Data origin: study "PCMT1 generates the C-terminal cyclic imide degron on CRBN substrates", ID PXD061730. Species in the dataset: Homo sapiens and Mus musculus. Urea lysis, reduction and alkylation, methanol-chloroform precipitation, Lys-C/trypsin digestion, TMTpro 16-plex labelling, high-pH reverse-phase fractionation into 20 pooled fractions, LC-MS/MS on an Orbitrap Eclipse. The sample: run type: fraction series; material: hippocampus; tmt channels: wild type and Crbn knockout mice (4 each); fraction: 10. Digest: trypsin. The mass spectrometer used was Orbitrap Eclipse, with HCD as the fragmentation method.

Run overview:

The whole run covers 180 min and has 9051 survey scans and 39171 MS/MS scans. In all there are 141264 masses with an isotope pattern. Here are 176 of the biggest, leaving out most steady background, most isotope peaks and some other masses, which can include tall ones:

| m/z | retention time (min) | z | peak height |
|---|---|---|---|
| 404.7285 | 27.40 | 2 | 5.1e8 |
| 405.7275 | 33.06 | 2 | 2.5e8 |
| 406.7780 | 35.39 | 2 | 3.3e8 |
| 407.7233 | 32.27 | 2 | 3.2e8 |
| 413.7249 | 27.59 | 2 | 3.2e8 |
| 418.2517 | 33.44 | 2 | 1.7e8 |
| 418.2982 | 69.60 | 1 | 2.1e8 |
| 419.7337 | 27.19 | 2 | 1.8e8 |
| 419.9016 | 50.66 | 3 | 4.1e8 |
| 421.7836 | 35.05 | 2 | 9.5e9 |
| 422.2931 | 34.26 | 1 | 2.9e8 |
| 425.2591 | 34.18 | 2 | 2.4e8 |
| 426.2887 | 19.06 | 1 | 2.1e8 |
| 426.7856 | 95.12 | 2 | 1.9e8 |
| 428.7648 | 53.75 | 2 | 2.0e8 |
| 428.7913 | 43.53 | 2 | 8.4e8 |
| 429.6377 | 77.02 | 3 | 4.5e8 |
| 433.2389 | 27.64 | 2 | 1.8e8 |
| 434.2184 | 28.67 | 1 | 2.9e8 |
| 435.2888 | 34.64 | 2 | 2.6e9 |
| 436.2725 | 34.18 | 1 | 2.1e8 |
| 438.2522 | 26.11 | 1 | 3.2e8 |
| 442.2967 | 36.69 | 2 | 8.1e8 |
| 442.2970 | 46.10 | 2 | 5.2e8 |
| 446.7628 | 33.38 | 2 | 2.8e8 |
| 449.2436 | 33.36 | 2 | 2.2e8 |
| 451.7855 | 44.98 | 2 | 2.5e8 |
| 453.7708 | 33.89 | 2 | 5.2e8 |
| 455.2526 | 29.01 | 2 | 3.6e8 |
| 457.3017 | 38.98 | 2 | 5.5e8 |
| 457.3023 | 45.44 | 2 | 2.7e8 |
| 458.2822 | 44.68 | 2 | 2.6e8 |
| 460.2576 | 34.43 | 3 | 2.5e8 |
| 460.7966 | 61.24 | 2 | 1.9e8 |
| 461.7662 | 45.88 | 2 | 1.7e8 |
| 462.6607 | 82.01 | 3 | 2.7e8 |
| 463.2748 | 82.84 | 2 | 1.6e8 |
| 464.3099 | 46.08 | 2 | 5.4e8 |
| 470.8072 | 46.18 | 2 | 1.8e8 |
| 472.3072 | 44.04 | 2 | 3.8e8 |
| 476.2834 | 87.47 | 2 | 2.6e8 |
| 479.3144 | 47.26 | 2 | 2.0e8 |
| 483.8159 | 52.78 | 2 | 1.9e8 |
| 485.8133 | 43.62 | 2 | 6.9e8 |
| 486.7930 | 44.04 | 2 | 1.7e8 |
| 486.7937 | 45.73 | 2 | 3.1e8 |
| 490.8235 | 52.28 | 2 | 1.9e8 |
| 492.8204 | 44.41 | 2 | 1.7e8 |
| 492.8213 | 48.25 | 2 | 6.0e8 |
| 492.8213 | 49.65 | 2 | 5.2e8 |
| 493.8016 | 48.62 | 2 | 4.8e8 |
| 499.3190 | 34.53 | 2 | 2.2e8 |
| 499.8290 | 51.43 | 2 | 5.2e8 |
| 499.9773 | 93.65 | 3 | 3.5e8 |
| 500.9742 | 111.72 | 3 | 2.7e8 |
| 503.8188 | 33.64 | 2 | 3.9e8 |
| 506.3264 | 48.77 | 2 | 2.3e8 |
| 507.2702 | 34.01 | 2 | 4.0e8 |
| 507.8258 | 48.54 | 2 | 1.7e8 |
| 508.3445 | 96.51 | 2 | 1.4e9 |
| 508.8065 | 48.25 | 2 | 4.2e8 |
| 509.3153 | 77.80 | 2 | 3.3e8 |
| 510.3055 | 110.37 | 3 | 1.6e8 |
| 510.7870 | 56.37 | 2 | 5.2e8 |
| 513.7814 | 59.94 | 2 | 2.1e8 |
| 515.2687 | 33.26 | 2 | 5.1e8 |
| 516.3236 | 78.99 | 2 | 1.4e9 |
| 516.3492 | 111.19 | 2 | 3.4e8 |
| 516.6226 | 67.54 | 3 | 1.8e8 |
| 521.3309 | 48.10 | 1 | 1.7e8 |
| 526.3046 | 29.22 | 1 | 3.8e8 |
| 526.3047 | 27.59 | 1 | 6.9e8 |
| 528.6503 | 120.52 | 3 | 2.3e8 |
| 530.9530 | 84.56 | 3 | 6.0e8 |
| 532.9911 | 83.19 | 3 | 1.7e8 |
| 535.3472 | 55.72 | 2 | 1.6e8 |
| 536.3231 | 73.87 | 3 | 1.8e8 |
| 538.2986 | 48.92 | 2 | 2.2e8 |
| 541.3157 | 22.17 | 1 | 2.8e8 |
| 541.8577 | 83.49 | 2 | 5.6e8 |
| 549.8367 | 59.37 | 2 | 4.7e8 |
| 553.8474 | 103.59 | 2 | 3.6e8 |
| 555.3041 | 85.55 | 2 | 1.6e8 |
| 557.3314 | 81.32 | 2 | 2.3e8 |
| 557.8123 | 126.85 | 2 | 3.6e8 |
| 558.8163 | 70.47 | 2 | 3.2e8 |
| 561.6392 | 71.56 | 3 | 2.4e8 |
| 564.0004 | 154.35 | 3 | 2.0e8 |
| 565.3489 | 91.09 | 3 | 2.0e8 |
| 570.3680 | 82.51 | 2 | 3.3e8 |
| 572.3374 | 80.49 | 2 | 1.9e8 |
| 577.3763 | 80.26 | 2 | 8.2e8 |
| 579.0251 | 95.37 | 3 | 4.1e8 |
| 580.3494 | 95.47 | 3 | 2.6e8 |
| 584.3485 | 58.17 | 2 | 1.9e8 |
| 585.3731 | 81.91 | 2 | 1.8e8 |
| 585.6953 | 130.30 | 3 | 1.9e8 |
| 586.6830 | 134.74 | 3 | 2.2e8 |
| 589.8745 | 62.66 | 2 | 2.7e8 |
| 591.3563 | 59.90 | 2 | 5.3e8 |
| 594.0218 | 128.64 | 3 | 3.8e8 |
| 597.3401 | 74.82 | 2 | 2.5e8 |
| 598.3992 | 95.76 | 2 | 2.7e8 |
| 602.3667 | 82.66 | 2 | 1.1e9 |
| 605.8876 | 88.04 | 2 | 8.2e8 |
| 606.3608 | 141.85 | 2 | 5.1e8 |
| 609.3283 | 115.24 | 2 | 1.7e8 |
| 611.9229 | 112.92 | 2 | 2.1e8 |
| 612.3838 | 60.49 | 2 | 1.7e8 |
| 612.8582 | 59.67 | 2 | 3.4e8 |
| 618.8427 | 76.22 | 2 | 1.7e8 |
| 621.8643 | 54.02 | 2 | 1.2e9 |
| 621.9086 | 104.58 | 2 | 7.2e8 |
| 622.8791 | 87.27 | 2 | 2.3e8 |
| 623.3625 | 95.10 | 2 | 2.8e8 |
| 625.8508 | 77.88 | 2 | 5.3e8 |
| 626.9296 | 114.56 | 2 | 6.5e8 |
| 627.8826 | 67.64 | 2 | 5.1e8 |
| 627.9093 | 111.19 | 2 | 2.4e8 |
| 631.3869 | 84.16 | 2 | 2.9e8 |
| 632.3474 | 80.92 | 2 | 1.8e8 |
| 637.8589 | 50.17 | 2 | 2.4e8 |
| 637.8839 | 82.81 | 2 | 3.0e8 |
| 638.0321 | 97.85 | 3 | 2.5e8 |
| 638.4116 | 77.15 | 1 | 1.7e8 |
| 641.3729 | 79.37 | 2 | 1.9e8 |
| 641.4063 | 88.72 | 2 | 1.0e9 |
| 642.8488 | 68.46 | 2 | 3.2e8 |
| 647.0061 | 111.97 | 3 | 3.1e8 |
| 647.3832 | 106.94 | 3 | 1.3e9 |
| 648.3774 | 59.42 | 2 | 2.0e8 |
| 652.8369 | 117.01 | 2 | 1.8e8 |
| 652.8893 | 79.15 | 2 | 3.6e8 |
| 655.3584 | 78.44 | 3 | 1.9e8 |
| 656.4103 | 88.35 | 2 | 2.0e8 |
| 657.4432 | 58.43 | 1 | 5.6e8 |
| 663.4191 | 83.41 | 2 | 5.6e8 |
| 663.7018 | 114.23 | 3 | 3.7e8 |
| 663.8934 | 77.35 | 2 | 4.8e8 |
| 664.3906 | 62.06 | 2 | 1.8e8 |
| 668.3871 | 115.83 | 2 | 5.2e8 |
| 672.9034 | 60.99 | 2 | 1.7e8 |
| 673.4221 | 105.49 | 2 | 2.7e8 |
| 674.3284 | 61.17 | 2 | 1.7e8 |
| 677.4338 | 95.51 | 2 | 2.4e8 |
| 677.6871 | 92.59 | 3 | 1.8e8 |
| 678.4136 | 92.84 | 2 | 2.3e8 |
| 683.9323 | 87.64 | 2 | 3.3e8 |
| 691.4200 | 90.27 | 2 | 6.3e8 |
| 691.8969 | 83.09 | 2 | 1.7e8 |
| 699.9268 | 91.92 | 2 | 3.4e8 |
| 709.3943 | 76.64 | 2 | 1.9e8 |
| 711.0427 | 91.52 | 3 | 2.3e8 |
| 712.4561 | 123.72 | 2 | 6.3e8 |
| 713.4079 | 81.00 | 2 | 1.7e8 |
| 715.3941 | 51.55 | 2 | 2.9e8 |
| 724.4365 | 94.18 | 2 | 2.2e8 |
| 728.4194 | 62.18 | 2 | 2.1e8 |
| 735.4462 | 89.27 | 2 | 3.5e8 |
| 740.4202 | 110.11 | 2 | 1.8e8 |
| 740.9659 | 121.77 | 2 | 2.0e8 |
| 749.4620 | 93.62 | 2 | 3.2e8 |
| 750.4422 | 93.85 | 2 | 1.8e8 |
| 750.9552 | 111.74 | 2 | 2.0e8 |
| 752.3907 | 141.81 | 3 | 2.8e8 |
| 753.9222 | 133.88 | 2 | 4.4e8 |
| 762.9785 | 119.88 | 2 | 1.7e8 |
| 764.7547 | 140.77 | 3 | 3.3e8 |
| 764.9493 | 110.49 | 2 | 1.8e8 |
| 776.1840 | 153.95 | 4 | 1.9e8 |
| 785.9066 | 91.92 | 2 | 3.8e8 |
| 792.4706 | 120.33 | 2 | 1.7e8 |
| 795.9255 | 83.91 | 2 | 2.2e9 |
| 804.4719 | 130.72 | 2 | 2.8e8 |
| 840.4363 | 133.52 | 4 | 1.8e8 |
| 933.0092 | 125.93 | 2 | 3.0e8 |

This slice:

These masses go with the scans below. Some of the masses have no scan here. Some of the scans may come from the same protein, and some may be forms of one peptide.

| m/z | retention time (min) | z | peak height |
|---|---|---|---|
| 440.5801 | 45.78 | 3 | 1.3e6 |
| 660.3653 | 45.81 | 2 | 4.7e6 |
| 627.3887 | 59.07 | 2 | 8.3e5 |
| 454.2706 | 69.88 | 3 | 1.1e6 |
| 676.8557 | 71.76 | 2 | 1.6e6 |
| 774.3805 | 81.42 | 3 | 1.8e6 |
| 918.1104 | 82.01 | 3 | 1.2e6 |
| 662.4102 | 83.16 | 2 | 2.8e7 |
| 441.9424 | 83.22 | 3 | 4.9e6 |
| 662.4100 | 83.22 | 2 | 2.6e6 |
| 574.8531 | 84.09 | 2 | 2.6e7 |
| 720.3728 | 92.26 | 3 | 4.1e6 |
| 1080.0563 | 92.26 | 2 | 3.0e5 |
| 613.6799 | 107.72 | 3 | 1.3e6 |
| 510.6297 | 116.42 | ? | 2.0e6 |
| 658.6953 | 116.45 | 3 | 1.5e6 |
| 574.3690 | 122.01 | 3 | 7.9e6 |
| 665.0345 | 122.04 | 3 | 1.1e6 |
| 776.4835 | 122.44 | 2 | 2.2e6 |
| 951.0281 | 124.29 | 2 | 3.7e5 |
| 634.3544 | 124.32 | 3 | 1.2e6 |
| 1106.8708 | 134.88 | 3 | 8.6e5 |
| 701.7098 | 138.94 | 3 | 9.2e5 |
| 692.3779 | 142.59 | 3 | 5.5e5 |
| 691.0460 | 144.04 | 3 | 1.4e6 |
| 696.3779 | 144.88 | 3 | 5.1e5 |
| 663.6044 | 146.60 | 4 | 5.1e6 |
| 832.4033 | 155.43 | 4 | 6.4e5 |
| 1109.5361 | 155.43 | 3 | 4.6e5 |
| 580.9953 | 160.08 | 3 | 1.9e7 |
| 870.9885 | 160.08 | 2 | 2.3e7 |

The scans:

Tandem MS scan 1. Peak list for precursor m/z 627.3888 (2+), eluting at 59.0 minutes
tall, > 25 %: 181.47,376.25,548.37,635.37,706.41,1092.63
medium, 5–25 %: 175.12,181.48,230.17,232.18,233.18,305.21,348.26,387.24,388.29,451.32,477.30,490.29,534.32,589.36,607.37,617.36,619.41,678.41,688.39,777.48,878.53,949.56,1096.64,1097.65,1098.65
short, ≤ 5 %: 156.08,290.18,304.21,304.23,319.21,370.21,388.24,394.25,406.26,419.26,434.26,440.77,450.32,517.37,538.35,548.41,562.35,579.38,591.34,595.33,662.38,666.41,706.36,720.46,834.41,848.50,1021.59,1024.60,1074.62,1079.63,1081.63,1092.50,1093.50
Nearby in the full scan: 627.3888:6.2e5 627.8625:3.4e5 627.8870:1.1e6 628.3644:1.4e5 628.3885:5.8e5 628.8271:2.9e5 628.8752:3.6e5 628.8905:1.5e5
Annotated peaks:
305.21  intact tag
348.26  a1
376.25  b1
451.32  y1
477.30  b2
534.32  b3
548.37  y2
607.37  a4
617.36  b4-H2O
619.41  y3
635.37  b4
678.41  a5
688.39  b5-H2O
706.41  b5
720.46  y4
777.48  y5
878.53  y6
Suggested sequence: (+304.21)-ATGTAPK(+304.21) - 99%

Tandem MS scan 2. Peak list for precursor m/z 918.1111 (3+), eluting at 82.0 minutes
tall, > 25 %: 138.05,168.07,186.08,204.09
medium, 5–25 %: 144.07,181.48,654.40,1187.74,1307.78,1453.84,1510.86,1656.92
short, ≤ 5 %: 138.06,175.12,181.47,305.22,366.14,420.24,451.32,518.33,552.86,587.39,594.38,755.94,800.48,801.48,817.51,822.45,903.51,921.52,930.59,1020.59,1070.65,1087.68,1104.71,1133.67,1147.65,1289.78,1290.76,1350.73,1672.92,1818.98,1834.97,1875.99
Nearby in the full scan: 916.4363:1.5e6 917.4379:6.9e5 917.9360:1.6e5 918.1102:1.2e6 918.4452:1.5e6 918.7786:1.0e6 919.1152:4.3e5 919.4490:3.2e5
Annotated peaks:
138.05  oxonium HexNAc fragment
144.07  oxonium HexNAc fragment
168.07  oxonium HexNAc-2H2O
175.12  y1
186.08  oxonium HexNAc-H2O
204.09  oxonium HexNAc
305.22  intact tag
366.14  oxonium HexHexNAc
518.33  b2
552.86  Y0^2+
587.39  y5
654.40  Y1^2+
755.94  Y2^2+
800.48  b5-NH3
817.51  b5
930.59  b6
1104.71  Y0
1307.78  Y1
1453.84  Y1+Fuc
1510.86  Y2
1656.92  Y2+Fuc
1672.92  Y3
1834.97  Y4
Suggested sequence: (+304.21)-N(+1647.61)VTVVLR - 90%

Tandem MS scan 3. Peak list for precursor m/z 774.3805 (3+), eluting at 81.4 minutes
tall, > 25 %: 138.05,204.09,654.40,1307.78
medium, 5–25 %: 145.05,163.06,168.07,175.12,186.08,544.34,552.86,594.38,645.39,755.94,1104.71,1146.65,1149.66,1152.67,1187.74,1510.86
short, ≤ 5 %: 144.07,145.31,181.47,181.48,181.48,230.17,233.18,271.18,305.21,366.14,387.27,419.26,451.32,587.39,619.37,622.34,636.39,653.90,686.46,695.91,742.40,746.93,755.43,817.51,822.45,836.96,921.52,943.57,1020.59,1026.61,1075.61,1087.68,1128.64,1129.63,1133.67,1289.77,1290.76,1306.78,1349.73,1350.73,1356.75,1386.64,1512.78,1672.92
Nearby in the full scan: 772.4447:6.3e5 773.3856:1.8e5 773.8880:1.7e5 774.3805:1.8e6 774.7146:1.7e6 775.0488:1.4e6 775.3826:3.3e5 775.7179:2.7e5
Annotated peaks:
138.05  oxonium HexNAc fragment
144.07  oxonium HexNAc fragment
168.07  oxonium HexNAc-2H2O
175.12  y1
186.08  oxonium HexNAc-H2O
204.09  oxonium HexNAc
271.18  y2-NH3
305.21  intact tag
366.14  oxonium HexHexNAc
387.27  y3
419.26  b1
552.86  Y0^2+
587.39  y5
619.37  b3
654.40  Y1^2+
686.46  y6
755.94  Y2^2+
817.51  b5
836.96  Y3^2+
1104.71  Y0
1307.78  Y1
1510.86  Y2
1672.92  Y3
Suggested sequence: (+304.21)-N(+1216.42)VTVVLR - 90%

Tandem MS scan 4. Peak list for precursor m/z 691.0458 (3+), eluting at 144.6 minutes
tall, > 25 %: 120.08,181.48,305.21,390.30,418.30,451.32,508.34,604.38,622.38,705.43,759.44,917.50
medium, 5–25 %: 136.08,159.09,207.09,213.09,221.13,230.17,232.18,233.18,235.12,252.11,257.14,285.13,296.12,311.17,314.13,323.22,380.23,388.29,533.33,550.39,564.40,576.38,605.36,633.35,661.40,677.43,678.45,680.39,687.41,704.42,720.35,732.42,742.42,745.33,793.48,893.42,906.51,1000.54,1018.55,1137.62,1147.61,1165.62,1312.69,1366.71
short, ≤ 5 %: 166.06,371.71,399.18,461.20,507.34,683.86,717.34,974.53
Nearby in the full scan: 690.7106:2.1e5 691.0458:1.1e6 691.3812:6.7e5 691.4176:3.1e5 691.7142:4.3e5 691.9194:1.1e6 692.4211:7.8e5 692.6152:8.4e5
Annotated peaks:
120.08  immonium F
159.09  immonium W
213.09  internal-PD
252.11  internal-HN
257.14  internal-FH-CO
285.13  internal-FH
296.12  internal-TPD-H2O
305.21  intact tag
314.13  internal-TPD
371.71  y4-NH3^2+
380.23  y4^2+
390.30  a1
399.18  internal-FHN
418.30  b1
451.32  y1
461.20  internal-PDTF
508.34  y2
576.38  a2
604.38  b2
605.36  y3-NH3
622.38  y3
677.43  a3
683.86  y9^2+
687.41  b3-H2O
705.43  b3
742.42  y4-NH3
745.33  internal-PDTFFH
759.44  y4
906.51  y5
917.50  b5
1000.54  b6-H2O
1018.55  b6
1137.62  a7
1147.61  b7-H2O
1165.62  b7
1312.69  b8
1366.71  y9
Suggested sequence: (+304.21)-IWTPDTFFHNGK(+304.21) - 99%

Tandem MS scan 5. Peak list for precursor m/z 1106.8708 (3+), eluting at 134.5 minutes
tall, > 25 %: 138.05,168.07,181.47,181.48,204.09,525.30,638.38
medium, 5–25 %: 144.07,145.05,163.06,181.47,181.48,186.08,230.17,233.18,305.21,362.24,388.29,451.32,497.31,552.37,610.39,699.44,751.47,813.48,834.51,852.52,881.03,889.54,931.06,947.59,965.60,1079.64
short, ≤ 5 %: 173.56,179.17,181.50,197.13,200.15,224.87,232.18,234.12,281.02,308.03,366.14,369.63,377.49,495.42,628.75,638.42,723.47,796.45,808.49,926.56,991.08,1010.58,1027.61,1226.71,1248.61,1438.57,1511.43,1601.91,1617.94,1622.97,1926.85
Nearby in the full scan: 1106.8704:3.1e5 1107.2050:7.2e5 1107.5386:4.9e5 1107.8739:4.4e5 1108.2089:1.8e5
Annotated peaks:
138.05  oxonium HexNAc fragment
144.07  oxonium HexNAc fragment
168.07  oxonium HexNAc-2H2O
186.08  oxonium HexNAc-H2O
204.09  oxonium HexNAc
305.21  intact tag
362.24  b1
366.14  oxonium HexHexNAc
451.32  y1
497.31  a2
525.30  b2
552.37  y2
610.39  a3
638.38  b3
699.44  y3
723.47  a4
751.47  b4
796.45  y4-NH3
813.48  y4
834.51  b5-H2O
852.52  b5
889.54  Y0^2+
926.56  y5
947.59  b6-H2O
965.60  b6
991.08  Y1^2+
1010.58  y6-NH3
1027.61  y6
1079.64  b7
1226.71  b8
Suggested sequence: (+304.21)-GYLLTLN(+1540.53)FTK(+304.21) - 90%

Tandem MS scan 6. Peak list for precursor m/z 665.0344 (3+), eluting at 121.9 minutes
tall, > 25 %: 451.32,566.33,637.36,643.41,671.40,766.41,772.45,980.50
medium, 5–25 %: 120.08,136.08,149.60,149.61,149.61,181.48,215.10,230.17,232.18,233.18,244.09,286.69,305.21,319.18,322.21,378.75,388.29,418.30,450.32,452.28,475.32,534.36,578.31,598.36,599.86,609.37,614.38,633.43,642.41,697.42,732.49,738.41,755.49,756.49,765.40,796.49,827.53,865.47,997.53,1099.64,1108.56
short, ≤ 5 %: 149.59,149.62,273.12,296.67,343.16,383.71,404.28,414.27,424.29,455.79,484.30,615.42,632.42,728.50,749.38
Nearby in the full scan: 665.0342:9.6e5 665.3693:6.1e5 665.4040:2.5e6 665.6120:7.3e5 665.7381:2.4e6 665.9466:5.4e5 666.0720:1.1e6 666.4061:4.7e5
Annotated peaks:
120.08  immonium F
136.08  immonium Y
215.10  internal-VD
244.09  internal-DQ
305.21  intact tag
343.16  internal-VDQ
424.29  a1
451.32  y1
452.28  b1
566.33  b2
609.37  a3
614.38  y2
637.36  b3
671.40  y3
738.41  a4
749.38  b4-NH3
766.41  b4
772.45  y4
865.47  b5
980.50  b6
1108.56  b7
Suggested sequence: (+304.21)-FNAEVDQITGYK(+304.21) - 99%
Another precursor seems to contribute: (+304.21)-LGPALATGNVVVM(+15.99)K(+304.21) [z=3] - b2 475.32, y2 598.36, b4 643.41, y3 697.42, b5 756.49, y4 796.49, b6 827.53, b9 1099.64

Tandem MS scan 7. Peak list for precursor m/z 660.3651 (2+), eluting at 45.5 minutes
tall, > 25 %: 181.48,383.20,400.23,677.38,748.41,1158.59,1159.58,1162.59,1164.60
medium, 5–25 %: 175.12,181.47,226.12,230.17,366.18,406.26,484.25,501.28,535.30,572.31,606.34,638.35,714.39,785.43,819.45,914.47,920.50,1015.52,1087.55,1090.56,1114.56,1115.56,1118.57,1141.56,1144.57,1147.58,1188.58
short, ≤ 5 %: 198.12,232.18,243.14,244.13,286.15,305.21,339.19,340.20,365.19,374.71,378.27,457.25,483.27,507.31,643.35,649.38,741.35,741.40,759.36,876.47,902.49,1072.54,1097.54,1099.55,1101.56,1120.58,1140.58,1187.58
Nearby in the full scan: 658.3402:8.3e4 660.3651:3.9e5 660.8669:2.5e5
Annotated peaks:
175.12  y1
226.12  internal-AAT-H2O
244.13  internal-AAT
286.15  y2-NH3
305.21  intact tag
378.27  a1
383.20  y3-NH3
400.23  y3
406.26  b1
483.27  y4-H2O
484.25  y4-NH3
501.28  y4
507.31  a2
535.30  b2
572.31  y5
606.34  b3
643.35  y6
649.38  a4
677.38  b4
714.39  y7
748.41  b5
785.43  y8
819.45  b6
902.49  b7-H2O
914.47  y9
920.50  b7
Suggested sequence: (+304.21)-TEAAAATPQR - 99%

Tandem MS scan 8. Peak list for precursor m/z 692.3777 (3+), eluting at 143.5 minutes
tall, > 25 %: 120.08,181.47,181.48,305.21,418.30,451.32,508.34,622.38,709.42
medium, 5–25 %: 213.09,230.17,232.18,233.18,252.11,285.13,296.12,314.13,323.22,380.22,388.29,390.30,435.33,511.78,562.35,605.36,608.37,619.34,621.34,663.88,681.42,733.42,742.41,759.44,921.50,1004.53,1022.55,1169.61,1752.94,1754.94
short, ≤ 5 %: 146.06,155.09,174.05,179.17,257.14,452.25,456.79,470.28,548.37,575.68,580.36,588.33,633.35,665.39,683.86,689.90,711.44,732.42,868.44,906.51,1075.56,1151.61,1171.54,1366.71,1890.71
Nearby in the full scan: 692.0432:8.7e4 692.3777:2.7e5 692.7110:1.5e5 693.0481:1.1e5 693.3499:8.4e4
Compared with scan 4, the neutral mass is about 4.00 Da heavier. Recurring here: that scan's y1, y2, y3, y4, y4^2+, y5, y9 and y9^2+. Moved by the same mass: that scan's b2 to 608.37, b3 to 709.42, b5 to 921.50, b6 to 1022.55, b7 to 1169.61.
Annotated peaks:
120.08  immonium F
213.09  internal-PD
252.11  internal-HN
257.14  internal-FH-CO
285.13  internal-FH
296.12  internal-TPD-H2O
305.21  intact tag
314.13  internal-TPD
380.22  y4^2+
390.30  a1
418.30  b1
451.32  y1
508.34  y2
605.36  y3-NH3
608.37  b2
622.38  y3
681.42  a3
683.86  y9^2+
709.42  b3
742.41  y4-NH3
759.44  y4
906.51  y5
921.50  b5
1004.53  b6-H2O
1022.55  b6
1151.61  b7-H2O
1169.61  b7
1366.71  y9
Suggested sequence: (+304.21)-IW(+3.99)TPDTFFHNGK(+304.21) - 90%

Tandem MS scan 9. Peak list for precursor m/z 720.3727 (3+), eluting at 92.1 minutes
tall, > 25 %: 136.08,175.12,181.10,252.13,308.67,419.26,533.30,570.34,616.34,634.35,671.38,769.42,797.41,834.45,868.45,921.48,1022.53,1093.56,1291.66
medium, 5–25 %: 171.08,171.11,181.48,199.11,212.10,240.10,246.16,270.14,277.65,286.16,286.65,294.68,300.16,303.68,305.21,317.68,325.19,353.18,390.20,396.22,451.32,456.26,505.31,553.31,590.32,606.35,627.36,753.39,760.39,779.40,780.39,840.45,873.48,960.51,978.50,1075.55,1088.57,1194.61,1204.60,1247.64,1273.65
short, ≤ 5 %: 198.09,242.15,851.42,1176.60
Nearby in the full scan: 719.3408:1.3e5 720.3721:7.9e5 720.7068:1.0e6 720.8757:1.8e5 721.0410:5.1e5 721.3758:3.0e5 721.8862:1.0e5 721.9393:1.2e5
Annotated peaks:
136.08  immonium Y
171.11  internal-PT-CO
175.12  y1
181.10  internal-PT-H2O
199.11  internal-PT
212.10  internal-PN
246.16  y2
252.13  internal-APT-H2O
270.14  internal-APT
305.21  intact tag
325.19  internal-PNL
396.22  internal-PNLA
419.26  b1
456.26  y4-NH3
505.31  a2
533.30  b2
553.31  y5-NH3
570.34  y5
606.35  a3
616.34  b3-H2O
634.35  b3
671.38  y6
769.42  a4
779.40  b4-H2O
780.39  b4-NH3
797.41  b4
834.45  y7
840.45  a5
851.42  b5-NH3
868.45  b5
921.48  y8
1022.53  y9
1075.55  y10-H2O
1093.56  y10
1176.60  y11-H2O
1194.61  y11
1273.65  y12-H2O
1291.66  y12
Suggested sequence: (+304.21)-NNTYAPTATSYTPNLAR - 99%

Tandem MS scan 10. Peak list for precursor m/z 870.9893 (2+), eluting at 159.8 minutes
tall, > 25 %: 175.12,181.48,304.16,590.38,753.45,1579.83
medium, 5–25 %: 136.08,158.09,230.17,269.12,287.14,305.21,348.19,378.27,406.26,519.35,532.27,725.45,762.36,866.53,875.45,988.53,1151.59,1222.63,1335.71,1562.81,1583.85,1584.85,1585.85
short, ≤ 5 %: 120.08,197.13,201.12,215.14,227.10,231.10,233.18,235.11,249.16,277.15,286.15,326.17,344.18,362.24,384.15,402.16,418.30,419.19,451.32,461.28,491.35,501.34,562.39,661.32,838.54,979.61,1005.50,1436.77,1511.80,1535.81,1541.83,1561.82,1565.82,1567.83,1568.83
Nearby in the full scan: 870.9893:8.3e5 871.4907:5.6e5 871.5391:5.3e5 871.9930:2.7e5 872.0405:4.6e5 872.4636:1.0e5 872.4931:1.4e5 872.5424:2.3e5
Annotated peaks:
136.08  immonium Y
158.09  y1-NH3
175.12  y1
197.13  internal-IT-H2O
215.14  internal-IT
231.10  internal-TE
235.11  internal-AY
249.16  internal-YI-CO
277.15  internal-YI
286.15  y2-H2O
287.14  y2-NH3
304.16  y2
305.21  intact tag
326.17  internal-ITE-H2O
344.18  internal-ITE
348.19  internal-LAY
378.27  a1
402.16  y3-NH3
406.26  b1
419.19  y3
461.28  internal-LAYI
491.35  a2
501.34  b2-H2O
519.35  b2
532.27  y4
562.39  a3
590.38  b3
661.32  y5
725.45  a4
753.45  b4
762.36  y6
838.54  a5
866.53  b5
875.45  y7
979.61  b6
988.53  y8
1151.59  y9
1222.63  y10
1335.71  y11
Suggested sequence: (+304.21)-TLAYIITELDER - 99%

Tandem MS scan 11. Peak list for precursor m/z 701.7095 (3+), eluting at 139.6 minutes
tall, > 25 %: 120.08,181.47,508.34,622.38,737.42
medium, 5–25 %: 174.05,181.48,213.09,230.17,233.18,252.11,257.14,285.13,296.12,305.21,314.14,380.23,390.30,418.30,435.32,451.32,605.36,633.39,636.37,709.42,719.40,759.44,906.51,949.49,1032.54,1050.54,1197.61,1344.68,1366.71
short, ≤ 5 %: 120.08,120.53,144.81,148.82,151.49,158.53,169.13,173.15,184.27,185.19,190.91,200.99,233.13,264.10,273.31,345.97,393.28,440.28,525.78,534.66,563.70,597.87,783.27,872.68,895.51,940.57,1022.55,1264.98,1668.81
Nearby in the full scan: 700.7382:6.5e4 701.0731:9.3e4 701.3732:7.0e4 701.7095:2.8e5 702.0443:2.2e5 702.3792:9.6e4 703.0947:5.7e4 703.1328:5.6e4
Against scan 4, this peptide measures about 31.99 Da heavier. Recurring here: that scan's b1, y1, y2, y3, y4, y4^2+, y5 and y9. Moved by the same mass: that scan's b2 to 636.37, b3 to 737.42, b5 to 949.49, b6 to 1050.54, b7 to 1197.61.
Annotated peaks:
120.08  immonium F
213.09  internal-PD
252.11  internal-HN
257.14  internal-FH-CO
285.13  internal-FH
296.12  internal-TPD-H2O
305.21  intact tag
314.14  internal-TPD
380.23  y4^2+
390.30  a1
418.30  b1
451.32  y1
508.34  y2
605.36  y3-NH3
622.38  y3
636.37  b2
709.42  a3
719.40  b3-H2O
737.42  b3
759.44  y4
906.51  y5
949.49  b5
1022.55  a6
1032.54  b6-H2O
1050.54  b6
1197.61  b7
1344.68  b8
1366.71  y9
1668.81  y11-NH3
Suggested sequence: (+304.21)-IW(+31.99)TPDTFFHNGK(+304.21) - 90%

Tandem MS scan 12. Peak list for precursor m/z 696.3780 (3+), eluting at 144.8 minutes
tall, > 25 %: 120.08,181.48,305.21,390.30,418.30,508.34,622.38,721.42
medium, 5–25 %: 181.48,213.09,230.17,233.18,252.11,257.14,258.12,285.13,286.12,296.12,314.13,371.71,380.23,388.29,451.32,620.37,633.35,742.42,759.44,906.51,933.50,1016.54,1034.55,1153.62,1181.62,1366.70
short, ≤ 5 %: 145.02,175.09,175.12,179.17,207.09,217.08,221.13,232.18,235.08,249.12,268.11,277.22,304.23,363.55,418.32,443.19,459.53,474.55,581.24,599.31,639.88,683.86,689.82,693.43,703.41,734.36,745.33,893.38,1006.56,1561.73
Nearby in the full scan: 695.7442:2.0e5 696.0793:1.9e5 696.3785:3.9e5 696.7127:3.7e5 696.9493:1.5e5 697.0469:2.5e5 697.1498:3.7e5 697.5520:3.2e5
Relative to scan 4, the neutral mass is about 16.00 Da heavier. Recurring here: scan 4's y1, y2, y3, y4, y4^2+, y5, y9 and y9^2+. Moved by the same mass: that scan's b2 to 620.37, b3 to 721.42, b5 to 933.50, b6 to 1034.55, b7 to 1181.62.
Annotated peaks:
120.08  immonium F
213.09  internal-PD
217.08  internal-DT
221.13  internal-TF-CO
249.12  internal-TF
252.11  internal-HN
257.14  internal-FH-CO
285.13  internal-FH
296.12  internal-TPD-H2O
305.21  intact tag
314.13  internal-TPD
371.71  y4-NH3^2+
380.23  y4^2+
390.30  a1
418.30  b1
451.32  y1
508.34  y2
620.37  b2
622.38  y3
683.86  y9^2+
693.43  a3
703.41  b3-H2O
721.42  b3
742.42  y4-NH3
745.33  internal-PDTFFH
759.44  y4
906.51  y5
933.50  b5
1006.56  a6
1016.54  b6-H2O
1034.55  b6
1153.62  a7
1181.62  b7
1366.70  y9
Suggested sequence: (+304.21)-IW(+15.99)TPDTFFHNGK(+304.21) - 90%

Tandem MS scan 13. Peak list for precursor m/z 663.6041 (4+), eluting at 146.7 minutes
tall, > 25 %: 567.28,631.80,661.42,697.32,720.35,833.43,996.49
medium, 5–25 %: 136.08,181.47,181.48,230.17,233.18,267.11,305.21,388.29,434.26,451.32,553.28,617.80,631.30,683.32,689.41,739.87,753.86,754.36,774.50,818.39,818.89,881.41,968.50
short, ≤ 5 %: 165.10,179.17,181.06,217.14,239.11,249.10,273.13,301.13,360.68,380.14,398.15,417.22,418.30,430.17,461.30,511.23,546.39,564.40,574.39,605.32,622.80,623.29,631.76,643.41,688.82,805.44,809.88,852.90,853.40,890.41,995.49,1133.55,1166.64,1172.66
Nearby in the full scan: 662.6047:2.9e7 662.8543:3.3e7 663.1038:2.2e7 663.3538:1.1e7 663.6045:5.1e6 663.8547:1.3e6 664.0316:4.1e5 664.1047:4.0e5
Annotated peaks: nothing assigned
Suggested sequence: unassigned

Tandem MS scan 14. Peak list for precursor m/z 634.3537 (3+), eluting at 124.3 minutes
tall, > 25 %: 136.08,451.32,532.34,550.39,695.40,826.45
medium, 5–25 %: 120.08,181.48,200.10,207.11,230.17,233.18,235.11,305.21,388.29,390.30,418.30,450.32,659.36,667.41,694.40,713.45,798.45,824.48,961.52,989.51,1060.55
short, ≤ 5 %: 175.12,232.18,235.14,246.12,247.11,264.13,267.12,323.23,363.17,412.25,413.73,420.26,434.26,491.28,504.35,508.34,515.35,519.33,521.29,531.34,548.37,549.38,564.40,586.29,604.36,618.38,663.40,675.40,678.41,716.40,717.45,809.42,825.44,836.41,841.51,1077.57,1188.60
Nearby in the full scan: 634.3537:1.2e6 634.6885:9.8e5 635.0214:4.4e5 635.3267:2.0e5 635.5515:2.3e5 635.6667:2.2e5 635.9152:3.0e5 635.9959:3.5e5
Annotated peaks:
136.08  immonium Y
200.10  internal-AQ
207.11  internal-YA-CO
235.11  internal-YA
305.21  intact tag
363.17  internal-YAQ
390.30  a1
418.30  b1
451.32  y1
504.35  a2
532.34  b2
550.39  y2
667.41  a3
695.40  b3
713.45  y3
798.45  a4
809.42  b4-NH3
824.48  y4-NH3
826.45  b4
841.51  y4
961.52  a5
989.51  b5
1060.55  b6
1188.60  b7
Suggested sequence: (+304.21)-INYMYAQYVK(+304.21) - 99%

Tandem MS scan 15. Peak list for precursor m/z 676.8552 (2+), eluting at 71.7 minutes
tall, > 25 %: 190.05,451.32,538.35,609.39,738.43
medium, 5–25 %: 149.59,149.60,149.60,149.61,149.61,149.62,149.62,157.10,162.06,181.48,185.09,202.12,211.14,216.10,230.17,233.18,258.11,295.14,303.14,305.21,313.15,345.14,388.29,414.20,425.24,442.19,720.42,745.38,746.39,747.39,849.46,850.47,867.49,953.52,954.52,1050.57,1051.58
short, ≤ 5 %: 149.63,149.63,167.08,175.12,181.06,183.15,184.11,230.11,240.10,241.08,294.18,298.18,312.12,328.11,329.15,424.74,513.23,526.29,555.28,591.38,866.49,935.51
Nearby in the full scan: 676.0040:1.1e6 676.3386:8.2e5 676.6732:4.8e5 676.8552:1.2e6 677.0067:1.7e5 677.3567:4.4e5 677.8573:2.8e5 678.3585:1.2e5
Annotated peaks:
157.10  internal-PS-CO
162.06  a1
167.08  internal-PS-H2O
183.15  internal-LP-CO
185.09  internal-PS
190.05  b1
211.14  internal-LP
216.10  internal-SQ
230.11  internal-QE-CO
240.10  internal-QE-H2O
258.11  internal-QE
295.14  internal-PSQ-H2O
298.18  internal-LPS
303.14  b2
305.21  intact tag
313.15  internal-PSQ
329.15  internal-QEA
345.14  internal-SQE
424.74  y5-H2O^2+
442.19  internal-PSQE
451.32  y1
513.23  internal-PSQEA
538.35  y2
591.38  y3-H2O
609.39  y3
720.42  y4-H2O
738.43  y4
849.46  y5-NH3
866.49  y5
935.51  y6-H2O
953.52  y6
1050.57  y7
Suggested sequence: (+42.01)-M(+15.99)LPSQEASK(+304.21) - 99%

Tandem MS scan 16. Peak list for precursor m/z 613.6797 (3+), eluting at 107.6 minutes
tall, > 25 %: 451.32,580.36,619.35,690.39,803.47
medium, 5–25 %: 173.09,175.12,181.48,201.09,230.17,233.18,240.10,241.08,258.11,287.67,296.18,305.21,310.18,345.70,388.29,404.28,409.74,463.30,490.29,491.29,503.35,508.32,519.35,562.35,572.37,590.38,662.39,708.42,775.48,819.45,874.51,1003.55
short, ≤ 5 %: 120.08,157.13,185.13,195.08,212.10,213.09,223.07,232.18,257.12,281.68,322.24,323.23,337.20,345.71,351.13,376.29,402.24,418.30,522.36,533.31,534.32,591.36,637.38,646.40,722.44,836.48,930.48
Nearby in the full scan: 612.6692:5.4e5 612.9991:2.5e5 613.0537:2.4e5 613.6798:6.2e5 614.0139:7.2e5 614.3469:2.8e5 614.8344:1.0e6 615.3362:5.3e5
Annotated peaks:
157.13  internal-AL-CO
173.09  internal-AE-CO
185.13  internal-AL
201.09  internal-AE
240.10  internal-EQ-H2O
257.12  internal-QQ
258.11  internal-EQ
281.68  y2-H2O^2+
305.21  intact tag
345.71  y3-H2O^2+
409.74  y4-H2O^2+
451.32  y1
463.30  a1
491.29  b1
562.35  y2-H2O
580.36  y2
591.36  a2
619.35  b2
662.39  a3
690.39  b3
708.42  y3
775.48  a4
803.47  b4
819.45  y4-NH3
836.48  y4
874.51  b5
1003.55  b6
Suggested sequence: (+304.21)-WQALAEQQEK(+304.21) - 99%

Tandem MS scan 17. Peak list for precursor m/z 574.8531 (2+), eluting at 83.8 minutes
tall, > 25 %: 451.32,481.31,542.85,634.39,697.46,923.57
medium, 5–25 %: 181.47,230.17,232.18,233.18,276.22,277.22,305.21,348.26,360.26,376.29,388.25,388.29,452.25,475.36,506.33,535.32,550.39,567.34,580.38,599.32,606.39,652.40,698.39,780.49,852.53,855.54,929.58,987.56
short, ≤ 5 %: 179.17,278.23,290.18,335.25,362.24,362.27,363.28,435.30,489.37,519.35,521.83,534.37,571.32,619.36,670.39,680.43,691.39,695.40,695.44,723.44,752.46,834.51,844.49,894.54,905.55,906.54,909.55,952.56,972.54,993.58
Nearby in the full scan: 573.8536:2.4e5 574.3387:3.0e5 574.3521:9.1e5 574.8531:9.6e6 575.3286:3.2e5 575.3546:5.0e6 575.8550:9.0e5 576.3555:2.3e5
Annotated peaks: nothing assigned
Suggested sequence: unassigned

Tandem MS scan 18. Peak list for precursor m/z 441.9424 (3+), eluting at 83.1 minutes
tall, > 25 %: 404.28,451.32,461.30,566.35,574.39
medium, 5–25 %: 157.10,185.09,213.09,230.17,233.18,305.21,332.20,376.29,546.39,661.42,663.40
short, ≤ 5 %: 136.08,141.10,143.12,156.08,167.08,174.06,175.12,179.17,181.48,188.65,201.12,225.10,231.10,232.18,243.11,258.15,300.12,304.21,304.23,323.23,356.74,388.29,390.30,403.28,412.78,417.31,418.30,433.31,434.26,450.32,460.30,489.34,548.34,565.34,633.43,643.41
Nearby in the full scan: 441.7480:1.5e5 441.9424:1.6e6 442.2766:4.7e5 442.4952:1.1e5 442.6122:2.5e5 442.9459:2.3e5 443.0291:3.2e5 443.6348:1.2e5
Annotated peaks:
157.10  internal-SP-CO
167.08  internal-SP-H2O
185.09  internal-SP
201.12  internal-IS
213.09  internal-PD
258.15  internal-GIS
300.12  internal-SPD
305.21  intact tag
332.20  y3^2+
376.29  a1
404.28  b1
433.31  a2
451.32  y1
461.30  b2
546.39  a3
548.34  y2-H2O
566.35  y2
574.39  b3
633.43  a4
643.41  b4-H2O
661.42  b4
663.40  y3
Suggested sequence: (+304.21)-VGISPDK(+304.21) - 99%

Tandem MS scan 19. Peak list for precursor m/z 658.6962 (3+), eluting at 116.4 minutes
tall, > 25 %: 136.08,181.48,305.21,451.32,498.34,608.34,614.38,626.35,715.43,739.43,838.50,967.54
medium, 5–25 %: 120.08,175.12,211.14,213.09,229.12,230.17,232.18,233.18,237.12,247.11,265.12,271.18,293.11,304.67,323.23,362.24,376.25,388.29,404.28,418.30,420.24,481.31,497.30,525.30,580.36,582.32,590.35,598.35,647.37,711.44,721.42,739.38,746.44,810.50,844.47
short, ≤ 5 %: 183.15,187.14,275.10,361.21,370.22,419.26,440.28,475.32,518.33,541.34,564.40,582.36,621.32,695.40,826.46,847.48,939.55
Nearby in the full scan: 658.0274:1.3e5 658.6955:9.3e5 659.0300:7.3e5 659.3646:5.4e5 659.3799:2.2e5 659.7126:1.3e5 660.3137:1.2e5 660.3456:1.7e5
Annotated peaks:
136.08  immonium Y
229.12  internal-VE
237.12  internal-YT-CO
247.11  internal-YT-H2O
265.12  internal-YT
275.10  internal-EY-H2O
293.11  internal-EY
305.21  intact tag
362.24  b1
451.32  y1
497.30  a2
525.30  b2
598.35  a3
608.34  b3-H2O
614.38  y2
626.35  b3
711.44  a4
715.43  y3
721.42  b4-H2O
739.43  b4
810.50  a5
826.46  y4-H2O
838.50  b5
844.47  y4
939.55  a6
967.54  b6
Suggested sequence: (+304.21)-GYTLVEYETYK(+304.21) - 99%

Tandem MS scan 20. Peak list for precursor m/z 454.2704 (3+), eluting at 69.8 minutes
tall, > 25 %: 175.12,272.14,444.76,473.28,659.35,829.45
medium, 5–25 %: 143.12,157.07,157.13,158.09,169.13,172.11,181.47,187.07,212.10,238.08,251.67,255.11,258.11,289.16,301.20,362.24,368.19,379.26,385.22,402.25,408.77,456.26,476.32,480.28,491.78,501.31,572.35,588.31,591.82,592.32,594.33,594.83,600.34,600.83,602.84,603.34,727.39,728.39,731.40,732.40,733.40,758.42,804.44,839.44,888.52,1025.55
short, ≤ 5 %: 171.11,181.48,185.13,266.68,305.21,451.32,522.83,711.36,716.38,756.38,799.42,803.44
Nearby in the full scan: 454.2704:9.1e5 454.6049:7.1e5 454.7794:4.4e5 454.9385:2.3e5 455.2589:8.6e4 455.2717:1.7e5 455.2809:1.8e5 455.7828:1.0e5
Annotated peaks: nothing assigned
Suggested sequence: none found

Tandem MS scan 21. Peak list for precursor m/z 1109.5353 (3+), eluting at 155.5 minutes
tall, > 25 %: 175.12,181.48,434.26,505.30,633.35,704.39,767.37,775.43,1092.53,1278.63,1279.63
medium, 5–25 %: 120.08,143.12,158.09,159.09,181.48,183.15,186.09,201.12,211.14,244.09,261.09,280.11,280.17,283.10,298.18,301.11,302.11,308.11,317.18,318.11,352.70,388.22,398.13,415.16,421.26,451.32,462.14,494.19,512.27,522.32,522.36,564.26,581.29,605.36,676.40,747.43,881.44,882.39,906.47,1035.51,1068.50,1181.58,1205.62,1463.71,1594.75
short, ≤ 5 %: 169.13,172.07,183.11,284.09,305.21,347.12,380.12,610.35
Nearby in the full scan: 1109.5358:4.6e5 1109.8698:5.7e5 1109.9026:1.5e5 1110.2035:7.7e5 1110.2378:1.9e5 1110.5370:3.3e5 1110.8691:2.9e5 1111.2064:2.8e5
Annotated peaks:
120.08  immonium F
158.09  y1-NH3
159.09  immonium W
172.07  internal-NG
175.12  y1
183.11  internal-IS-H2O
183.15  internal-PI-CO
186.09  internal-GQ
201.12  internal-IS
211.14  internal-PI
244.09  internal-QD
261.09  internal-ME
280.11  internal-C(+57.02)F-CO
280.17  internal-PIS-H2O
298.18  internal-PIS
301.11  internal-GQD
302.11  internal-DW
305.21  intact tag
308.11  internal-C(+57.02)F
318.11  internal-MEG
347.12  internal-WC(+57.02)
415.16  internal-NGQD
421.26  y3
434.26  b1
462.14  internal-DWC(+57.02)
494.19  internal-WC(+57.02)F
505.30  b2
512.27  internal-PISVD
564.26  y4-NH3
581.29  y4
605.36  a3
633.35  b3
676.40  a4
704.39  b4
747.43  a5
767.37  y5
775.43  b5
882.39  y6
906.47  b6
1035.51  b7
1068.50  y8
1092.53  b8
1181.58  y9
1205.62  b9
1278.63  y10
1279.63  y10 isotope
1463.71  y12
1594.75  y13
Suggested sequence: (+304.21)-EAQAAMEGLNGQDLMGQPISVDWC(+57.02)FVR - 99%

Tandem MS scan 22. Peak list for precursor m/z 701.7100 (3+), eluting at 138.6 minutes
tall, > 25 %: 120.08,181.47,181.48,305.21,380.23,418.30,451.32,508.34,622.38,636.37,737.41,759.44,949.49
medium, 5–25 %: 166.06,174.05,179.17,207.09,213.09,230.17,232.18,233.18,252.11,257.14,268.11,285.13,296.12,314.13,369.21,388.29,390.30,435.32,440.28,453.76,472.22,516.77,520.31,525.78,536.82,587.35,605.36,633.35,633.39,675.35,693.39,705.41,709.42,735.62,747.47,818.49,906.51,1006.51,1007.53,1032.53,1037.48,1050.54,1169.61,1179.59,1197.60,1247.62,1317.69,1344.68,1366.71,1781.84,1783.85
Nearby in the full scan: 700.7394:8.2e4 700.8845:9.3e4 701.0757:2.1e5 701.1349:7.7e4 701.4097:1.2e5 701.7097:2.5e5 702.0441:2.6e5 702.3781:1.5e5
The same precursor as scan 11. The peaks in common include scan 11's b8, y1, y2, y3, y4, y4^2+, y5 and y9.
Annotated peaks:
120.08  immonium F
213.09  internal-PD
252.11  internal-HN
257.14  internal-FH-CO
285.13  internal-FH
296.12  internal-TPD-H2O
305.21  intact tag
314.13  internal-TPD
380.23  y4^2+
390.30  a1
418.30  b1
451.32  y1
453.76  y5^2+
508.34  y2
605.36  y3-NH3
622.38  y3
636.37  b2
675.35  y9-NH3^2+
709.42  a3
737.41  b3
759.44  y4
906.51  y5
949.49  b5
1032.53  b6-H2O
1050.54  b6
1169.61  a7
1179.59  b7-H2O
1197.60  b7
1344.68  b8
1366.71  y9
Suggested sequence: (+304.21)-IW(+31.99)TPDTFFHNGK(+304.21) - 90%

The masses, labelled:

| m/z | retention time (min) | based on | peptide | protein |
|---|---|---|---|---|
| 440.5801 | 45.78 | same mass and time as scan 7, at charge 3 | (+304.21)-TEAAAATPQR | Bag3 |
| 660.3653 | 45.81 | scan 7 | (+304.21)-TEAAAATPQR | Bag3 |
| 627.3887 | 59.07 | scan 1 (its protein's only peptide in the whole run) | (+304.21)-ATGTAPK(+304.21) | Clstn2 (rests on one peptide) |
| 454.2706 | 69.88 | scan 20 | unassigned | - |
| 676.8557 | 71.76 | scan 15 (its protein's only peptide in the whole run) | (+42.01)-M(+15.99)LPSQEASK(+304.21) | Lhfpl4 (rests on one peptide) |
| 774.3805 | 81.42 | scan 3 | (+304.21)-N(+1216.42)VTVVLR | Lamp1 |
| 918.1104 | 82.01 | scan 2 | (+304.21)-N(+1647.61)VTVVLR | Lamp1 |
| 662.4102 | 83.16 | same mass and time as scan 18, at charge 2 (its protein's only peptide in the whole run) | (+304.21)-VGISPDK(+304.21) | Gars1 (rests on one peptide) |
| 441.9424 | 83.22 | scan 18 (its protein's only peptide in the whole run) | (+304.21)-VGISPDK(+304.21) | Gars1 (rests on one peptide) |
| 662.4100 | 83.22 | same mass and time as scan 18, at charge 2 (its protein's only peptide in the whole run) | (+304.21)-VGISPDK(+304.21) | Gars1 (rests on one peptide) |
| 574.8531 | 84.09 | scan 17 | unassigned | - |
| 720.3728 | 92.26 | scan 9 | (+304.21)-NNTYAPTATSYTPNLAR | Gabra1 |
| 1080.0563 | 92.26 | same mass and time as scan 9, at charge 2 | (+304.21)-NNTYAPTATSYTPNLAR | Gabra1 |
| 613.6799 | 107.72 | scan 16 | (+304.21)-WQALAEQQEK(+304.21) | Pde5a |
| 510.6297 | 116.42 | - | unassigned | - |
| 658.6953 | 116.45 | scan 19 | (+304.21)-GYTLVEYETYK(+304.21) | Rbm8a |
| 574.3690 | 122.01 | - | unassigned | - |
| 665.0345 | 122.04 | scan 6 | (+304.21)-FNAEVDQITGYK(+304.21) | Pde5a |
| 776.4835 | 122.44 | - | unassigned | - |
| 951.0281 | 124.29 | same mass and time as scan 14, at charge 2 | (+304.21)-INYMYAQYVK(+304.21) | Pde5a |
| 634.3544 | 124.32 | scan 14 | (+304.21)-INYMYAQYVK(+304.21) | Pde5a |
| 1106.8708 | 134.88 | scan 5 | (+304.21)-GYLLTLN(+1540.53)FTK(+304.21) | Lamp1 |
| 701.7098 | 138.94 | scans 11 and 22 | (+304.21)-IW(+31.99)TPDTFFHNGK(+304.21) | Gabra1 (or a close relative) |
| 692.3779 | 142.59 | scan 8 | (+304.21)-IW(+3.99)TPDTFFHNGK(+304.21) | Gabra1 (or a close relative) |
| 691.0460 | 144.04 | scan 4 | (+304.21)-IWTPDTFFHNGK(+304.21) | Gabra1 (or a close relative) |
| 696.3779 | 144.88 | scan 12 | (+304.21)-IW(+15.99)TPDTFFHNGK(+304.21) | Gabra1 (or a close relative) |
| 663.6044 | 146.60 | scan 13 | unassigned | - |
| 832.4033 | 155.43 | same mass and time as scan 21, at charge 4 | (+304.21)-EAQAAMEGLNGQDLMGQPISVDWC(+57.02)FVR | Rbm8a |
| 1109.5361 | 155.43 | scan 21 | (+304.21)-EAQAAMEGLNGQDLMGQPISVDWC(+57.02)FVR | Rbm8a |
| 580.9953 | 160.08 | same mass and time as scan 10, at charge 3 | (+304.21)-TLAYIITELDER | Atp6v1d |
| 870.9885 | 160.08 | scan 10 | (+304.21)-TLAYIITELDER | Atp6v1d |

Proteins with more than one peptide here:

- Scans 2, 3 and 5: 2 peptides of Lysosome-associated membrane glycoprotein 1 (Lamp1, P11438). These scans cover residues 91-100 and 159-165 of its 406 residues.
- Scans 4, 8, 9, 11, 12 and 22: 2 peptides of Gamma-aminobutyric acid receptor subunit alpha-1 (Gabra1, P62812). These scans cover residues 120-131 and 364-380 of its 455 residues. 1 of the peptides could also come from a close relative.
- Scans 6, 14 and 16: 3 peptides of cGMP-specific 3',5'-cyclic phosphodiesterase (Pde5a, Q8CG03). These scans cover residues 241-252, 397-406 and 843-852 of its 865 residues.
- Scans 19 and 21: 2 peptides of RNA-binding protein 8A (Rbm8a, Q9CWZ3). These scans cover residues 115-152 of its 174 residues.